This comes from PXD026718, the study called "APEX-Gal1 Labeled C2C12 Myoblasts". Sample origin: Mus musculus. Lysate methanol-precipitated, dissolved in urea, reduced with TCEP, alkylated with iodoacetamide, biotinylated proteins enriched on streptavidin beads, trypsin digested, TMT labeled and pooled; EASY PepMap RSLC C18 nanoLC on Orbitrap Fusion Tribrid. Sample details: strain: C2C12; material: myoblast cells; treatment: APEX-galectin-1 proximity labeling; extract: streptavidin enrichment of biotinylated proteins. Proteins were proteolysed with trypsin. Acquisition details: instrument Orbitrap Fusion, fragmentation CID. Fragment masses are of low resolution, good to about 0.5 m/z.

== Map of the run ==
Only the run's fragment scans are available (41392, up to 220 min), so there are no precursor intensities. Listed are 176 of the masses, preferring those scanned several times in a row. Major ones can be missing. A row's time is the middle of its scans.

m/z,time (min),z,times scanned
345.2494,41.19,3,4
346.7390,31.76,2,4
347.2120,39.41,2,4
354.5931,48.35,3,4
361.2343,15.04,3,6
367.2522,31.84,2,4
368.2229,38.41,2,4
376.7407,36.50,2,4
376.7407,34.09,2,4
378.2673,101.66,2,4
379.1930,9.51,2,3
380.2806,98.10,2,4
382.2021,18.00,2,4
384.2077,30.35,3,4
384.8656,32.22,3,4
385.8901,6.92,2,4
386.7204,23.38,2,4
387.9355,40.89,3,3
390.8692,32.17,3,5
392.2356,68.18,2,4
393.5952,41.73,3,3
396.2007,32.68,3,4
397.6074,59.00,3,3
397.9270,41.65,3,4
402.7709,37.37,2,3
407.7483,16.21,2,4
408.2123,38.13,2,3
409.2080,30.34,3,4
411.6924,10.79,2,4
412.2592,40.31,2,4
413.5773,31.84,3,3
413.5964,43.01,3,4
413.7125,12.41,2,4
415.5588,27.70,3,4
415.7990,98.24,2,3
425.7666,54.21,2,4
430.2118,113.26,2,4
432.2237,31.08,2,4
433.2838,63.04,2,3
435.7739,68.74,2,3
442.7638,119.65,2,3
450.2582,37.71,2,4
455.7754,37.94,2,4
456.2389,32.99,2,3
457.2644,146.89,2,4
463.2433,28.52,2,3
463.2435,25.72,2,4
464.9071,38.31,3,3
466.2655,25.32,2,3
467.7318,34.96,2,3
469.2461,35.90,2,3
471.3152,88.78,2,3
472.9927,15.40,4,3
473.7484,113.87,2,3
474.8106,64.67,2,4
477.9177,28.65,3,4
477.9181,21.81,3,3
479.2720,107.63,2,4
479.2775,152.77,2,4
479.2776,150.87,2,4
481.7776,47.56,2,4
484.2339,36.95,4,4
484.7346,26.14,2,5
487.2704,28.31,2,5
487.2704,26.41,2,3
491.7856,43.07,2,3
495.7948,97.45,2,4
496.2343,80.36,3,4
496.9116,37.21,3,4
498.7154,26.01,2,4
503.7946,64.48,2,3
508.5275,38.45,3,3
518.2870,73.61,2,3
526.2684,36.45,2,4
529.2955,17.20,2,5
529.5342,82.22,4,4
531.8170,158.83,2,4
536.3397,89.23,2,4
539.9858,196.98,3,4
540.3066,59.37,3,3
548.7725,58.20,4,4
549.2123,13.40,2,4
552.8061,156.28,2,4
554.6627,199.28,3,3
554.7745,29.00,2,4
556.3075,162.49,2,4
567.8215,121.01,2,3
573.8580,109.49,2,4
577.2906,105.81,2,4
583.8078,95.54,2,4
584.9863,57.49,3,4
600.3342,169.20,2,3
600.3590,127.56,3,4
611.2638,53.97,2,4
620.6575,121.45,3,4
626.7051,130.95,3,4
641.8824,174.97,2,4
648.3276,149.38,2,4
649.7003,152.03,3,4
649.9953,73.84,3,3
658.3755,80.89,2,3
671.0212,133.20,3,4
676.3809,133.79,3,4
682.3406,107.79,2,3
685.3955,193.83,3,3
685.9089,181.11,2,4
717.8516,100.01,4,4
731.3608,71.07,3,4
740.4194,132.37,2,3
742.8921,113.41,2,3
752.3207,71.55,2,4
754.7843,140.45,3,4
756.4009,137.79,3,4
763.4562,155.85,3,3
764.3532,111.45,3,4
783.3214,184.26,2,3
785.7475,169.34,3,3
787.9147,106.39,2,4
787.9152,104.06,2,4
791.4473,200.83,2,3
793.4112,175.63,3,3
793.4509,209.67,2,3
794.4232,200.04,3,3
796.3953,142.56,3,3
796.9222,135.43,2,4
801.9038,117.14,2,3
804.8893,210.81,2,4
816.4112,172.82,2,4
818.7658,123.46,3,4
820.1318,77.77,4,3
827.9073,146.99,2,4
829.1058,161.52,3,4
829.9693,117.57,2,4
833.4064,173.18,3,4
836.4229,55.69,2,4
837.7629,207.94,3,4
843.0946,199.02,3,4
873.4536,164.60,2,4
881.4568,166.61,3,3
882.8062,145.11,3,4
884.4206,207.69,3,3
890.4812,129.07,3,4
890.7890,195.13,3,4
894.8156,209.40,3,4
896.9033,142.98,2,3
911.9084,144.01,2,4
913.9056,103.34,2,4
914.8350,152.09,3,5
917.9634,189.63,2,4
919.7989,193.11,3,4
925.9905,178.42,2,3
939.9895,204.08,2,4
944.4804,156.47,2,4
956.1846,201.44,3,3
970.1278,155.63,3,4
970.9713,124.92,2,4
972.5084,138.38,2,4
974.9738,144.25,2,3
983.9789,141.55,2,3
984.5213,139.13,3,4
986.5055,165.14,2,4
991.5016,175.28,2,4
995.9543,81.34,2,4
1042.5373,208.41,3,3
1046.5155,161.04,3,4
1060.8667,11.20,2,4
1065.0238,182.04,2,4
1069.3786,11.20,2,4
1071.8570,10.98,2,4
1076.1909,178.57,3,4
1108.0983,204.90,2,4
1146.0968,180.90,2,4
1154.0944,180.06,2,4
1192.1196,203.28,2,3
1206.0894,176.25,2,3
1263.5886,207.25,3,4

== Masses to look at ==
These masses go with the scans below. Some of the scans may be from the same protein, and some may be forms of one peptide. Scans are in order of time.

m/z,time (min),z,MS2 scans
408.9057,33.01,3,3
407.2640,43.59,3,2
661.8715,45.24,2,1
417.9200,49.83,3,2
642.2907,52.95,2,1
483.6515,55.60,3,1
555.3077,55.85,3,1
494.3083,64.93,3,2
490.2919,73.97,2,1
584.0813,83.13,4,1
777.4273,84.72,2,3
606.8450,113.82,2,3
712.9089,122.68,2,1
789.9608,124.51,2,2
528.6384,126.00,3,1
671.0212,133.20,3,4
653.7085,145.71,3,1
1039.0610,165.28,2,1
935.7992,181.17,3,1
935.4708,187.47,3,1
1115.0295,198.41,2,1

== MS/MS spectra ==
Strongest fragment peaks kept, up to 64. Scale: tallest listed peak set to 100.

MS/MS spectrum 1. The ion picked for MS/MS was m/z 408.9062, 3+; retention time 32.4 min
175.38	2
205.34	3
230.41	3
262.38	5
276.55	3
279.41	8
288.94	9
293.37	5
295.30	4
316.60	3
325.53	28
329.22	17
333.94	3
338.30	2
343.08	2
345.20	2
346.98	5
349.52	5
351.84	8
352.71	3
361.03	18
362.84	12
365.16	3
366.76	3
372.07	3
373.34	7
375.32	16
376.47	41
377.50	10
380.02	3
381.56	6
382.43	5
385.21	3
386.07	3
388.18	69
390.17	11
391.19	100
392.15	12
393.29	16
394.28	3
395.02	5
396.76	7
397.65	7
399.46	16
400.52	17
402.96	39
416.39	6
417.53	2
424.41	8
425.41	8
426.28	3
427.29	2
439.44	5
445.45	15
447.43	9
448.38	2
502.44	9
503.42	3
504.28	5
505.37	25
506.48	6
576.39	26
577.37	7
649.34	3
Suggested sequence: SK[TMT6plex]GM[Oxidation]AEK[TMT6plex] - 0.90
Interpreted peaks:
288.94  y3^2+
325.53  b4^2+
361.03  b5^2+
376.47  y1
377.50  y1 isotope
391.19  y5^2+
402.96  precursor-18^3+
425.41  b6^2+
445.45  b2
502.44  b3
503.42  b3 isotope
505.37  y2
506.48  y2 isotope
576.39  y3
577.37  y3 isotope

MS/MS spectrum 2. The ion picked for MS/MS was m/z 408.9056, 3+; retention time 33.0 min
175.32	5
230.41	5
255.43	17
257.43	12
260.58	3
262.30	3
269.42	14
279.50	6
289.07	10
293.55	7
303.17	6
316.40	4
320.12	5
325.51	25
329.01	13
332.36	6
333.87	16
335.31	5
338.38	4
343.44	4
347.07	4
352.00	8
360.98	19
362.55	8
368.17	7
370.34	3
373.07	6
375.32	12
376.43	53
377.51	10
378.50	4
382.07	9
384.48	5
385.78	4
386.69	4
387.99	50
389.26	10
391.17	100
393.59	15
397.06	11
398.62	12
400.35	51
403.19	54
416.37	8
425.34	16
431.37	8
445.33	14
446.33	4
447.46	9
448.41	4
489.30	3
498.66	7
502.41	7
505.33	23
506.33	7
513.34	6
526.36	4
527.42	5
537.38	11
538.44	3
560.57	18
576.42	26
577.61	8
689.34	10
The same precursor as scan 1. The peaks in common include that scan's b3, b4^2+, b5^2+, b6^2+, y1, y2, y3 and y5^2+.
Suggested sequence: SK[TMT6plex]GM[Oxidation]AEK[TMT6plex] - 0.95
Interpreted peaks:
325.51  b4^2+
360.98  b5^2+
362.55  y4^2+
376.43  y1
377.51  y1 isotope
391.17  y5^2+
403.19  precursor-18^3+
425.34  b6^2+
445.33  b2
446.33  b2 isotope
502.41  b3
505.33  y2
506.33  y2 isotope
576.42  y3
577.61  y3 isotope

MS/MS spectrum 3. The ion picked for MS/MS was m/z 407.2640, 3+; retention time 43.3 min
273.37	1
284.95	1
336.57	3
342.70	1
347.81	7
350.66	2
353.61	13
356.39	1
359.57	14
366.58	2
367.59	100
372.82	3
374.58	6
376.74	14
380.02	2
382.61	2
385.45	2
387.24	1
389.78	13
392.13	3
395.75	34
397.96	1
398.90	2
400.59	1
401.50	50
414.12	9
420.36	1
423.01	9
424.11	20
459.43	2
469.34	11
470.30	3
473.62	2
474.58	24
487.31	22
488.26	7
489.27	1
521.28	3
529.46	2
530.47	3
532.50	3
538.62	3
Suggested sequence: GSQTIK[TMT6plex]K[TMT6plex] - 0.90
Interpreted peaks:
359.57  y1-17 or y5^3+
367.59  y2^2+
374.58  b4
376.74  y1
401.50  precursor-18^3+
414.12  b6-18^2+
423.01  b6^2+
424.11  y3^2+
474.58  y4^2+

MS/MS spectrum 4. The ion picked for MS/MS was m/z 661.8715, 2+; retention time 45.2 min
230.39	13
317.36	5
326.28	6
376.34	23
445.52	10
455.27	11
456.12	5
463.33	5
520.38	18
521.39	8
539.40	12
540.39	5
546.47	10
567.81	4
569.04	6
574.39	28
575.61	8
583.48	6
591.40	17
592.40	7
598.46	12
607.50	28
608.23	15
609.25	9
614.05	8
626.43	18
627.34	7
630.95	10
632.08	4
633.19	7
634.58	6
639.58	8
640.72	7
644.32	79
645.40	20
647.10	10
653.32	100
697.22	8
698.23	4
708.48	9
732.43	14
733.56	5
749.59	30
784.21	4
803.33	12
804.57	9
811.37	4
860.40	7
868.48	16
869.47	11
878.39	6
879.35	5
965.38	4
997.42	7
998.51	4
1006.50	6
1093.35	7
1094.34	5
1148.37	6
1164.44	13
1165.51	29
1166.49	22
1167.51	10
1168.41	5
Suggested sequence: [TMT6plex]-SQESAAGSK[TMT6plex] - 0.98
Interpreted peaks:
317.36  b1
376.34  y1
463.33  y2
520.38  y3
521.39  y3 isotope
546.47  a3
574.39  b3
591.40  y4
592.40  y4 isotope
644.32  b4-17
653.32  precursor-18^2+
732.43  b5
733.56  b5 isotope
749.59  y6
803.33  b6
860.40  b7
1006.50  y8

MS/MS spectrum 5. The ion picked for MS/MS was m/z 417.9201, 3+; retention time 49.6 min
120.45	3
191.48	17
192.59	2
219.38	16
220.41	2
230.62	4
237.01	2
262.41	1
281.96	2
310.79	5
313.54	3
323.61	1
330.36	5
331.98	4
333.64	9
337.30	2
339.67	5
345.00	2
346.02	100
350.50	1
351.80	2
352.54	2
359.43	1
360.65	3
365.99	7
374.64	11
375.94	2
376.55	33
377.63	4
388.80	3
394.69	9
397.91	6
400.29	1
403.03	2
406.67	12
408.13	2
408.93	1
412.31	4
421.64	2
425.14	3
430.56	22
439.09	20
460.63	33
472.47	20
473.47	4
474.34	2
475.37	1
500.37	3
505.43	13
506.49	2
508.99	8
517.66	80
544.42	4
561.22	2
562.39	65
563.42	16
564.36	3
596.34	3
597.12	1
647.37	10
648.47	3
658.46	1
Suggested sequence: AFNK[TMT6plex]GEK[TMT6plex] - 0.95
Interpreted peaks:
120.45  immonium F
191.48  a2
219.38  b2
346.02  b4^2+
374.64  b5^2+
376.55  y1
377.63  y1 isotope
394.69  y6^3+
439.09  b6^2+
460.63  y4^2+
505.43  y2
506.49  y2 isotope
517.66  y5^2+
562.39  y3
563.42  y3 isotope

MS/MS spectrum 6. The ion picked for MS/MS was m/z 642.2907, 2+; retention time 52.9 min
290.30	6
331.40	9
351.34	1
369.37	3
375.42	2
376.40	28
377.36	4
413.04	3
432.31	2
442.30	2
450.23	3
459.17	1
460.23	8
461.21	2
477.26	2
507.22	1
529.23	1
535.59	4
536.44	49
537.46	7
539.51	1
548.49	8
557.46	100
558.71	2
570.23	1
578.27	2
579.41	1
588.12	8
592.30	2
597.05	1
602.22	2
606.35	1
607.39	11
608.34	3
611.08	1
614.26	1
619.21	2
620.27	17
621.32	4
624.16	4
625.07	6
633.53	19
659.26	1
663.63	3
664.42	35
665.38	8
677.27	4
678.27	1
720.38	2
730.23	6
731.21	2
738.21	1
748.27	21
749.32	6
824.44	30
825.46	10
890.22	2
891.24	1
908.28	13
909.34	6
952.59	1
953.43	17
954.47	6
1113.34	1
Suggested sequence: GIC[Carbamidomethyl]EC[Carbamidomethyl]GAC[Carbamidomethyl]K[TMT6plex] - 0.99
Interpreted peaks:
376.40  y1
377.36  y1 isotope
432.31  a4
460.23  b4
461.21  b4 isotope
477.26  y6^2+
536.44  y2
537.46  y2 isotope
548.49  y7-18^2+
557.46  y7^2+
592.30  a5
602.22  b5-18
607.39  y3
608.34  y3 isotope
620.27  b5
621.32  b5 isotope
633.53  precursor-18^2+
664.42  y4
665.38  y4 isotope
677.27  b6
678.27  b6 isotope
730.23  b7-18
731.21  b7-18 isotope
748.27  b7
749.32  b7 isotope
824.44  y5
825.46  y5 isotope
908.28  b8
909.34  b8 isotope
953.43  y6
954.47  y6 isotope

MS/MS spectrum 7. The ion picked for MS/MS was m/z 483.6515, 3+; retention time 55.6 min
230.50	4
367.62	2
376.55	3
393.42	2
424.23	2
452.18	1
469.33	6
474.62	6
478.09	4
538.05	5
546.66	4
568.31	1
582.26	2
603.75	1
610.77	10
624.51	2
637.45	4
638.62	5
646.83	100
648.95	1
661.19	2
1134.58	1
Suggested sequence: [TMT6plex]-GSQTIK[TMT6plex]K[TMT6plex] - 0.90
Interpreted peaks:
474.62  y4^2+
582.26  y6^2+

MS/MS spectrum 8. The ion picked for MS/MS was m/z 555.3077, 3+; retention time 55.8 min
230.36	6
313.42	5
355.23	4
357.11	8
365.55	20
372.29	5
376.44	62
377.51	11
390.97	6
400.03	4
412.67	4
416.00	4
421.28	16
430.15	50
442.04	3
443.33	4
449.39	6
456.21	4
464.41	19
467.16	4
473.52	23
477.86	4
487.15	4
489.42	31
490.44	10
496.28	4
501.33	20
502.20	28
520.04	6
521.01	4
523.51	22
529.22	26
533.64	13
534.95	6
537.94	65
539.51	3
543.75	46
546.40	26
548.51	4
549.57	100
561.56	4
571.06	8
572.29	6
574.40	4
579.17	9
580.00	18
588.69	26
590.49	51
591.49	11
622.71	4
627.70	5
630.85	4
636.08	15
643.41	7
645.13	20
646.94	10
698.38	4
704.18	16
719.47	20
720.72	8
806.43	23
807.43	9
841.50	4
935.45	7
Suggested sequence: C[Carbamidomethyl]PNK[TMT6plex]ESETIK[TMT6plex] - 0.99
Interpreted peaks:
355.23  b3-17
365.55  b4^2+
372.29  b3
376.44  y1
377.51  y1 isotope
430.15  b5^2+
464.41  b6-18^2+
473.52  b6^2+
489.42  y2
490.44  y2 isotope
502.20  y9^3+
537.94  b7^2+
549.57  precursor-18^3+
588.69  b8^2+
590.49  y3
591.49  y3 isotope
636.08  b9-18^2+
645.13  b9^2+
646.94  y7^2+
704.18  y8^2+
719.47  y4
806.43  y5
807.43  y5 isotope
841.50  b5-17

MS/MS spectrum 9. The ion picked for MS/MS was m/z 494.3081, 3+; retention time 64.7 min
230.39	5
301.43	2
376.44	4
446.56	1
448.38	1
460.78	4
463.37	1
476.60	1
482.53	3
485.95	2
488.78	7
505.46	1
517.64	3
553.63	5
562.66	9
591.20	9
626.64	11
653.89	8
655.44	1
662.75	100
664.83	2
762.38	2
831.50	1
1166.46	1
Compared with scan 5, the neutral mass is about 229.16 Da heavier. Shared peaks include scan 5's y1 and y5^2+. Shifted by that mass, divided by the ion's charge: that scan's b6^2+ to 553.63.
Suggested sequence: [TMT6plex]-AFNK[TMT6plex]GEK[TMT6plex] - 0.99
Interpreted peaks:
376.44  y1
517.64  y5^2+
553.63  b6^2+
562.66  y3 or b3
591.20  y6^2+

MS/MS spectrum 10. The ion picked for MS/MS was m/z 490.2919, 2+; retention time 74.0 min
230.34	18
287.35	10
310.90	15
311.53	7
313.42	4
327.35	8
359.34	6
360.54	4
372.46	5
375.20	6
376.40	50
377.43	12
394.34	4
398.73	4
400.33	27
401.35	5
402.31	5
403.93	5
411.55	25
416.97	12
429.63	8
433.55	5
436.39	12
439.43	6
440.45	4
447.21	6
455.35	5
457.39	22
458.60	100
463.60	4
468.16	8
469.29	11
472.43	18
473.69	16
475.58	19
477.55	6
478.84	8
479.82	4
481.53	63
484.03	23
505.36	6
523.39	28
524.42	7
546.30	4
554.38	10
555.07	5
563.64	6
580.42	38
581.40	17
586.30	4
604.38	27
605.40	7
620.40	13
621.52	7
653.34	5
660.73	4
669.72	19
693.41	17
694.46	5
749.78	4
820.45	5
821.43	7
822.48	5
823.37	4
Suggested sequence: SAQLGFK[TMT6plex] - 0.99
Interpreted peaks:
287.35  b3
359.34  y1-17
376.40  y1
377.43  y1 isotope
400.33  b4
401.35  b4 isotope
411.55  y5^2+
457.39  b5
481.53  precursor-18^2+
523.39  y2
524.42  y2 isotope
580.42  y3
581.40  y3 isotope
586.30  b6-18
604.38  b6
605.40  b6 isotope
693.41  y4
694.46  y4 isotope

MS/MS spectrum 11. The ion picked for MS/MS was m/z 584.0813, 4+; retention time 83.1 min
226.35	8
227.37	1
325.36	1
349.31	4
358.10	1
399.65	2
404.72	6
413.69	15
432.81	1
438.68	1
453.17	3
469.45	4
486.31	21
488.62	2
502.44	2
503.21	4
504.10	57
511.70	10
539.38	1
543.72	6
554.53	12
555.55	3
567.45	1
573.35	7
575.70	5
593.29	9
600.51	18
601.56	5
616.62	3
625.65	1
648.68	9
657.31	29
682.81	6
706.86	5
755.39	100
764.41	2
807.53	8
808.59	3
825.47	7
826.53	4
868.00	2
Suggested sequence: EK[TMT6plex]LPQPVQVDPVTHC[Carbamidomethyl]K[TMT6plex] - 0.99
Interpreted peaks:
349.31  b4^2+
413.69  b5^2+
504.10  y11^3+
511.70  b7^2+
593.29  y8^2+
600.51  b3
601.56  b3 isotope
648.68  y9-17^2+
657.31  y9^2+
755.39  y11^2+
807.53  b5-18
808.59  b5-18 isotope
825.47  b5
826.53  b5 isotope

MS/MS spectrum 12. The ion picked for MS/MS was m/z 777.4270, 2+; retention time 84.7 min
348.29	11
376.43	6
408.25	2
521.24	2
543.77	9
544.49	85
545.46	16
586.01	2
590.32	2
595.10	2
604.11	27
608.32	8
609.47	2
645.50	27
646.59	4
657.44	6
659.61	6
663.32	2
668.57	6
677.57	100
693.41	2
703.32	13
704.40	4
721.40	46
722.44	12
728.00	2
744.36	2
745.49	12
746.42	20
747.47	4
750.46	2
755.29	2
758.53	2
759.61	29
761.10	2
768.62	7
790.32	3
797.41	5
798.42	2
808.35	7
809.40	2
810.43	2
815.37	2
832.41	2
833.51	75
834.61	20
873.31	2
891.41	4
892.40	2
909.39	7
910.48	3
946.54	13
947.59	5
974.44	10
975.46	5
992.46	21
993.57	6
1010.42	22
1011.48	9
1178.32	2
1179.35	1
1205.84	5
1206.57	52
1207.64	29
Suggested sequence: TVM[Oxidation]PYISTTPAK[TMT6plex] - 0.99
Interpreted peaks:
348.29  b3
544.49  y3
545.46  y3 isotope
604.11  y9^2+
608.32  b5
609.47  b5 isotope
645.50  y4
646.59  y4 isotope
677.57  y10^2+
693.41  a6
703.32  b6-18
704.40  b6-18 isotope
721.40  b6
722.44  b6 isotope
746.42  y5
747.47  y5 isotope
790.32  b7-18
808.35  b7
809.40  b7 isotope
833.51  y6
834.61  y6 isotope
891.41  b8-18
909.39  b8
910.48  b8 isotope
946.54  y7
947.59  y7 isotope
992.46  b9-18
993.57  b9-18 isotope
1010.42  b9
1011.48  b9 isotope
1206.57  y9
1207.64  y9 isotope

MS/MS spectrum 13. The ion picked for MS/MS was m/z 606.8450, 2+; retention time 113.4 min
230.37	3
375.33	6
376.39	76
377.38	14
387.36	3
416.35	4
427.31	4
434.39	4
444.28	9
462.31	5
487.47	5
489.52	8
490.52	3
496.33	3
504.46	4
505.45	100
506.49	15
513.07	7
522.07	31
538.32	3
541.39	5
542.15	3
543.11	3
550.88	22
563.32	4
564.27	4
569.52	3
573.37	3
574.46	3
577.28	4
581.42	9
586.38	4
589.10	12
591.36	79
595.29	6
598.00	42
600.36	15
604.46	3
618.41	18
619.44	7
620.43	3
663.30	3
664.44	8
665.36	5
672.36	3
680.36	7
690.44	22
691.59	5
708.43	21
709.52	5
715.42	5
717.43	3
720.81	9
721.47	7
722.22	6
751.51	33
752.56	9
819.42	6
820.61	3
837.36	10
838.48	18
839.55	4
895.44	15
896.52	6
Suggested sequence: IGFGSFVEK[TMT6plex] - 0.99
Interpreted peaks:
375.33  b4
376.39  y1
377.38  y1 isotope
444.28  b5-18
462.31  b5
505.45  y2
506.49  y2 isotope
522.07  y7^2+
581.42  a6
586.38  y3-18
591.36  b6-18
598.00  precursor-18^2+
604.46  y3
690.44  b7-18
691.59  b7-18 isotope
708.43  b7
709.52  b7 isotope
751.51  y4
752.56  y4 isotope
819.42  b8-18
837.36  b8
838.48  y5
839.55  y5 isotope
895.44  y6
896.52  y6 isotope

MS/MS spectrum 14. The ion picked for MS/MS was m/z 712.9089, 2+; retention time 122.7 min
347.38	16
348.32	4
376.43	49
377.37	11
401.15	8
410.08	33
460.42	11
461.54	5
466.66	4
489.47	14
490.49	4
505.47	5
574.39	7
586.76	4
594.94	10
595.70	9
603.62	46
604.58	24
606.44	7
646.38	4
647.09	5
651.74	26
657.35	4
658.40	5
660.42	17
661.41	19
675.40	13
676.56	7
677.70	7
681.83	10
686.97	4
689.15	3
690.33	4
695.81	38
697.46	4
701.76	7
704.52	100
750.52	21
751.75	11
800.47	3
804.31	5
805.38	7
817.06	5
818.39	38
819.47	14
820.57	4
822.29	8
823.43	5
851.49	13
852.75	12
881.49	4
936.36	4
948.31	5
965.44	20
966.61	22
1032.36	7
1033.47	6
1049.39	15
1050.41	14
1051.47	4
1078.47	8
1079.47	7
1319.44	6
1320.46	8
Suggested sequence: AFQINTFNLK[TMT6plex] - 0.99
Interpreted peaks:
347.38  b3
376.43  y1
377.37  y1 isotope
460.42  b4
461.54  b4 isotope
489.47  y2
490.49  y2 isotope
574.39  b5
594.94  y8-18^2+
603.62  y3
604.58  y3 isotope
657.35  b6-18
658.40  b6-17
675.40  b6
676.56  b6 isotope
677.70  y9^2+
750.52  y4
805.38  b7-17
851.49  y5
936.36  b8
965.44  y6
1049.39  b9
1078.47  y7

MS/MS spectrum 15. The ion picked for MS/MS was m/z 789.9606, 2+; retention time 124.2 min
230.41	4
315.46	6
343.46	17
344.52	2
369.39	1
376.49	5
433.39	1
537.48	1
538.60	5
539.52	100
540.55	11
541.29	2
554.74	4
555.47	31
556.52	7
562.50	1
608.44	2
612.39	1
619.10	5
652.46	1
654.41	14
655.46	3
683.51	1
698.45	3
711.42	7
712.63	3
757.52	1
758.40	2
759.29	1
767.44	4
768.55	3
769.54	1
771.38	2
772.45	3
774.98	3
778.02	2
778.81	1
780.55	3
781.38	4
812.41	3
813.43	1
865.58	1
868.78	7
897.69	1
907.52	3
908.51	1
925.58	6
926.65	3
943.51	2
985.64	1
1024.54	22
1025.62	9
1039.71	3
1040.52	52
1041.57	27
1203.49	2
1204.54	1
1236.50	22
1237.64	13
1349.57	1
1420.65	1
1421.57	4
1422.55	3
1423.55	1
Suggested sequence: [TMT6plex]-LPDGVTIN[Deamidated]YK[TMT6plex] - 0.99
Interpreted peaks:
315.46  a1
343.46  b1
376.49  y1
539.52  y2
540.55  y2 isotope
555.47  b3
556.52  b3 isotope
619.10  y9^2+
654.41  y3
655.46  y3 isotope
711.42  b5
767.44  y4
812.41  b6
813.43  b6 isotope
907.52  b7-18
908.51  b7-18 isotope
925.58  b7
926.65  b7 isotope
1024.54  y7
1025.62  y7 isotope
1040.52  b8
1041.57  b8 isotope
1203.49  b9
1204.54  b9 isotope
1236.50  y9
1237.64  y9 isotope

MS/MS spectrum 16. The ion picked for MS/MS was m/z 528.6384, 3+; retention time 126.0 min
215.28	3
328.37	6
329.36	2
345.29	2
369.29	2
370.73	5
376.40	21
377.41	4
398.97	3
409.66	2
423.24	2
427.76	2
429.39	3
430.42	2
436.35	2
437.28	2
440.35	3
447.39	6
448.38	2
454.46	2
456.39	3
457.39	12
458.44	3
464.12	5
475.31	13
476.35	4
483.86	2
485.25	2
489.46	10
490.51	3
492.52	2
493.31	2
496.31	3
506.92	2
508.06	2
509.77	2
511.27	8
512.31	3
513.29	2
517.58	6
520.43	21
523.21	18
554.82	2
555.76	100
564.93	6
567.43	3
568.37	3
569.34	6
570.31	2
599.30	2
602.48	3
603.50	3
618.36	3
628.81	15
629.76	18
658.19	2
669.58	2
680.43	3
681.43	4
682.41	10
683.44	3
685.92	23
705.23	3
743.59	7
Suggested sequence: VDLFPTDIGLHK[TMT6plex] - 0.99
Interpreted peaks:
215.28  b2
376.40  y1
377.41  y1 isotope
456.39  y6^2+
457.39  b4-18 or y10^3+
475.31  b4
476.35  b4 isotope
506.92  y7^2+
555.76  y8^2+
628.81  y9^2+

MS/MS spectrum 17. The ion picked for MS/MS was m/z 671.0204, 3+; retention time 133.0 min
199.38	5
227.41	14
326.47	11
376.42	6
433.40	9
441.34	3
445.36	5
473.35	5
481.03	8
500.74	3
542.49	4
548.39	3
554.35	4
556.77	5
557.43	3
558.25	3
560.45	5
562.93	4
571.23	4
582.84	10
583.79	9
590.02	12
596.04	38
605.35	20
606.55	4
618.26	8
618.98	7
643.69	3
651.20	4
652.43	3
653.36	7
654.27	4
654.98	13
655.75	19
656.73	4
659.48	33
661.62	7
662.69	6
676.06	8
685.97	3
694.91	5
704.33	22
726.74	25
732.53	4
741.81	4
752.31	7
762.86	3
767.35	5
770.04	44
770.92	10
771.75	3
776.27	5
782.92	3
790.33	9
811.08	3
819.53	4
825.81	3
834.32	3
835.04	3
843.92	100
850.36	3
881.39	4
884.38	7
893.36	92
Suggested sequence: LLVFSTDAGFHFAGDGK[TMT6plex] - 0.99
Interpreted peaks:
199.38  a2
227.41  b2
326.47  b3
376.42  y1
433.40  y2
473.35  b4
542.49  b5-18
548.39  y3
560.45  b5
582.84  y9^2+
596.04  y15^3+
605.35  y4
606.55  y4 isotope
659.48  b12-18^2+ or y5-17
661.62  b6
676.06  y11^2+
704.33  b13^2+
726.74  y12^2+
732.53  b14^2+
770.04  y13^2+
790.33  b15^2+
893.36  y15^2+

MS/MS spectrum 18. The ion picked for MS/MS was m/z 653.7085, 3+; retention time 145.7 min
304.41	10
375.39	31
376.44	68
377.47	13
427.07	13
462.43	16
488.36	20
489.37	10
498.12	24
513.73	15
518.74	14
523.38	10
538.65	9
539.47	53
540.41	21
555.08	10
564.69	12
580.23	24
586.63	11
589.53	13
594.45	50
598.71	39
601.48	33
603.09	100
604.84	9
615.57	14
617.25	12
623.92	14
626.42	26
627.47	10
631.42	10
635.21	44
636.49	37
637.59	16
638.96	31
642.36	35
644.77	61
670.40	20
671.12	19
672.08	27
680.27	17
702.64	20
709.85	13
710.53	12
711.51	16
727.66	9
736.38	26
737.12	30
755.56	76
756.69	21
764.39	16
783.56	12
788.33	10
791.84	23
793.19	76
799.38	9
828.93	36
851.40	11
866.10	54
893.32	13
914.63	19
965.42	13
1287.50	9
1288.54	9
Suggested sequence: [TMT6plex]-GLLIEPAANSYLLAER - 0.99
Interpreted peaks:
304.41  y2
375.39  y3
488.36  y4
498.12  b8^2+
518.74  y9^2+
555.08  b9^2+
589.53  b10-18^2+
598.71  b10^2+
601.48  y5
603.09  y11^2+
626.42  b4
627.47  b4 isotope
671.12  b11-18^2+
680.27  b11^2+
727.66  b12-18^2+ or a5
736.38  b12^2+
755.56  b5
756.69  b5 isotope
764.39  y6
793.19  b13^2+
828.93  b14^2+
851.40  y7
893.32  b15^2+
965.42  y8

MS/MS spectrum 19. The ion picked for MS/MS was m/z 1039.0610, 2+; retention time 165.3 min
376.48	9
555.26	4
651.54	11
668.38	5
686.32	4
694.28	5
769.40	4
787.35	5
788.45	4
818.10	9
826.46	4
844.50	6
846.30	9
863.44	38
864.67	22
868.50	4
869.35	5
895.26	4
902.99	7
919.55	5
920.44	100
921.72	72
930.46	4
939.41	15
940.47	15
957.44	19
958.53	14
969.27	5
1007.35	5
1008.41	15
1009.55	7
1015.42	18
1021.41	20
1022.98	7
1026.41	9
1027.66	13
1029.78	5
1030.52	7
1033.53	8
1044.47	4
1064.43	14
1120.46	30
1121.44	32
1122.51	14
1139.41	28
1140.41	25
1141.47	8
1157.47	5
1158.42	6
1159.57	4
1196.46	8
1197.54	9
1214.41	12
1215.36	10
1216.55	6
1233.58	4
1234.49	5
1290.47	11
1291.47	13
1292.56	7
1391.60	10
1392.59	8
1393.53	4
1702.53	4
Suggested sequence: SWIEGLTGLSIGPDFQK[TMT6plex] - 0.99
Interpreted peaks:
555.26  b5-18
651.54  y3
668.38  b6-18
686.32  b6
769.40  b7-18
787.35  b7
826.46  b8-18
844.50  b8
846.30  y5-17 or y14^2+
863.44  y5
920.44  y6
939.41  b9-18
957.44  b9
958.53  b9 isotope
1015.42  y7-18
1026.41  b10-18
1033.53  y7
1044.47  b10
1120.46  y8
1139.41  b11-18
1157.47  b11
1196.46  b12-18
1214.41  b12
1215.36  b12 isotope
1233.58  y9
1290.47  y10
1391.60  y11
1392.59  y11 isotope

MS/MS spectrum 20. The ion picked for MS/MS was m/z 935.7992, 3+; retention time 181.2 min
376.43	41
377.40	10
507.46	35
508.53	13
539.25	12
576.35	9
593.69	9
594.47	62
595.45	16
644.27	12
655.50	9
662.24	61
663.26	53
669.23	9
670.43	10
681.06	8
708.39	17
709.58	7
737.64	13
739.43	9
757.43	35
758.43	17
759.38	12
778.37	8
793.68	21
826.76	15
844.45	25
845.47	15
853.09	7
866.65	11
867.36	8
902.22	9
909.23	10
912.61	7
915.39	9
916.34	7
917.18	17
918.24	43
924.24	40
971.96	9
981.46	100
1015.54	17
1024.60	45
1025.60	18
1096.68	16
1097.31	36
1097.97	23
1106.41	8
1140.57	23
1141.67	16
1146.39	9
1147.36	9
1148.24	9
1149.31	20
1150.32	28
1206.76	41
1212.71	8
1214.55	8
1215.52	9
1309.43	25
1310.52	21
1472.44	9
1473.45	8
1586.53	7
Suggested sequence: [TMT6plex]-AEDYPIDLYYLM[Oxidation]DLSYSMK[TMT6plex] via the M+1 peak - 0.99
Interpreted peaks:
376.43  y1
377.40  y1 isotope
507.46  y2
508.53  y2 isotope
576.35  y3-18
594.47  y3
595.45  y3 isotope
655.50  b9^2+
708.39  b4
709.58  b4 isotope
739.43  y4-18 or y10-18^2+
757.43  y4
758.43  y4 isotope
793.68  b11^2+
844.45  y5
845.47  y5 isotope
867.36  b12^2+
918.24  b6
924.24  b13^2+
971.96  b14-18^2+
981.46  b14^2+
1015.54  b7-18 or b15-18^2+
1024.60  b15^2+
1097.31  b16-18^2+
1106.41  b16^2+
1140.57  b17-18^2+
1215.52  b18^2+

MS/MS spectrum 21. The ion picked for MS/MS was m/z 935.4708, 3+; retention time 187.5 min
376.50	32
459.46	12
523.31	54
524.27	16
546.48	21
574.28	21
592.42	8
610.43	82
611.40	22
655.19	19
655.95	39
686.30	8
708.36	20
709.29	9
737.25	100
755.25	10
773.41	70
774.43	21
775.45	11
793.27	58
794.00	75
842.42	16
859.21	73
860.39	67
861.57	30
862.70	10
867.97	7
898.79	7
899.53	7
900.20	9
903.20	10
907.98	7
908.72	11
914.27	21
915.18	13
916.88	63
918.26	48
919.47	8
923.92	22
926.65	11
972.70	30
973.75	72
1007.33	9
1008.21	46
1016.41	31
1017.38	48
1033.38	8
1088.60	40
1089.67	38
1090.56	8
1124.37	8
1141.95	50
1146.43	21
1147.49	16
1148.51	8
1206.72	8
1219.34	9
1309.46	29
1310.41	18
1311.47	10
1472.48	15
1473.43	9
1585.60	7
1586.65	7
Suggested sequence: [TMT6plex]-AEDYPIDLYYLMDLSYSM[Oxidation]K[TMT6plex] - 0.90
Interpreted peaks:
376.50  y1
523.31  y2
524.27  y2 isotope
592.42  y3-18
610.43  y3
611.40  y3 isotope
655.19  b9^2+
708.36  b4
709.29  b4 isotope
737.25  b10^2+
755.25  y4-18
773.41  y4
774.43  y4 isotope
793.27  b11^2+
842.42  y5-18
859.21  b12^2+
916.88  b13^2+
918.26  b6
972.70  b14^2+
1016.41  b15^2+
1033.38  b7
1088.60  y7
1141.95  b17^2+
1146.43  b8
1147.49  b8 isotope
1219.34  y8
1309.46  b9
1310.41  b9 isotope
1472.48  b10
1473.43  b10 isotope
1585.60  b11
1586.65  b11 isotope

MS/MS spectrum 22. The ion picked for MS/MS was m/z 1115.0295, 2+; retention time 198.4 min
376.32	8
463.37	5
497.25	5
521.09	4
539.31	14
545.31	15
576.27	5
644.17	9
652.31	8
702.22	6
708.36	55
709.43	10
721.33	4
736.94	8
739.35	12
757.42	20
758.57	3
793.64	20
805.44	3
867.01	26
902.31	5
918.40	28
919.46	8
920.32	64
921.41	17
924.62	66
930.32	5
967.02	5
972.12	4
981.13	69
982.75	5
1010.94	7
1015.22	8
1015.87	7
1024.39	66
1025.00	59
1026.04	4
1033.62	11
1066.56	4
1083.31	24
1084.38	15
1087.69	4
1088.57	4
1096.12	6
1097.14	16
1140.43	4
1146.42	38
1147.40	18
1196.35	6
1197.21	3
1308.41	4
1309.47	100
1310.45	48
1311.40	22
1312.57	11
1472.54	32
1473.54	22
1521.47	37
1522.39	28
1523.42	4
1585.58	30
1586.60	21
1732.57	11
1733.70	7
Against scan 21, the neutral mass is about 575.35 Da lighter. The peaks in common include that scan's b4, b6, b7, b8, b9, b10 and b11. Shifted by that mass: that scan's y8 to 644.17 (y5 here).
Suggested sequence: [TMT6plex]-AEDYPIDLYYLM[Oxidation]DLSY - 0.99
Interpreted peaks:
497.25  y4
545.31  b3
644.17  y5
708.36  b4
709.43  b4 isotope
757.42  y6
758.57  y6 isotope
805.44  b5
902.31  y7-18
918.40  b6
919.46  b6 isotope
920.32  y7
921.41  y7 isotope
1015.22  b7-18
1033.62  b7
1083.31  y8
1084.38  y8 isotope
1146.42  b8
1147.40  b8 isotope
1196.35  y9
1197.21  y9 isotope
1309.47  b9
1310.45  b9 isotope
1472.54  b10
1473.54  b10 isotope
1521.47  y12
1522.39  y12 isotope
1585.58  b11
1586.60  b11 isotope
1732.57  b12
1733.70  b12 isotope

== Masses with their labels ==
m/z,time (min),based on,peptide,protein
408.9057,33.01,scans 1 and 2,SK[TMT6plex]GM[Oxidation]AEK[TMT6plex],Itgb1
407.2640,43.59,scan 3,GSQTIK[TMT6plex]K[TMT6plex],Itgb1
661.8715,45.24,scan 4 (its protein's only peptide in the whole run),[TMT6plex]-SQESAAGSK[TMT6plex],Nrg1 (rests on one peptide)
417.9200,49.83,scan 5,AFNK[TMT6plex]GEK[TMT6plex],Itgb1
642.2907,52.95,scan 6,GIC[Carbamidomethyl]EC[Carbamidomethyl]GAC[Carbamidomethyl]K[TMT6plex],Itgb1
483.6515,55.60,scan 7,[TMT6plex]-GSQTIK[TMT6plex]K[TMT6plex],Itgb1
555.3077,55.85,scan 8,C[Carbamidomethyl]PNK[TMT6plex]ESETIK[TMT6plex],Itgb1
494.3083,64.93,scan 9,[TMT6plex]-AFNK[TMT6plex]GEK[TMT6plex],Itgb1
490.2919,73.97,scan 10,SAQLGFK[TMT6plex],Dld
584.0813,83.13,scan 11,EK[TMT6plex]LPQPVQVDPVTHC[Carbamidomethyl]K[TMT6plex],Itgb1
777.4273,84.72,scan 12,TVM[Oxidation]PYISTTPAK[TMT6plex],Itgb1
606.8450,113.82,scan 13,IGFGSFVEK[TMT6plex],Itgb1 (or a close relative)
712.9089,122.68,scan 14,AFQINTFNLK[TMT6plex],Lamp2
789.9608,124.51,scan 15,[TMT6plex]-LPDGVTIN[Deamidated]YK[TMT6plex],Itgb1
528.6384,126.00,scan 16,VDLFPTDIGLHK[TMT6plex],Tgm2
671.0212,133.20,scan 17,LLVFSTDAGFHFAGDGK[TMT6plex],Itgb1
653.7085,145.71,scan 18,[TMT6plex]-GLLIEPAANSYLLAER,Tgm2
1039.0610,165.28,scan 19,SWIEGLTGLSIGPDFQK[TMT6plex],Cnn2
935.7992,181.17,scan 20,[TMT6plex]-AEDYPIDLYYLM[Oxidation]DLSYSMK[TMT6plex] via the M+1 peak,Itgb1
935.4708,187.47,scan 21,[TMT6plex]-AEDYPIDLYYLMDLSYSM[Oxidation]K[TMT6plex],Itgb1
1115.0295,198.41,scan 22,[TMT6plex]-AEDYPIDLYYLM[Oxidation]DLSY,Itgb1

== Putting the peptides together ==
- Scans 1, 2, 3, 5, 6, 7, 8, 9, 11, 12, 13, 15, 17, 20, 21 and 22: 12 peptides of Integrin beta-1 (Itgb1, P09055). These scans cover residues 85-91, 99-105, 138-156, 182-202, 273-289, 389-398, 435-444, 611-619, 651-657 and 677-692 of its 798 residues. 1 of the peptides could also come from a close relative.
- Scans 16 and 18: 2 peptides of Protein-glutamine gamma-glutamyltransferase 2 (Tgm2, P21981). These scans cover residues 564-579 and 651-662 of its 686 residues.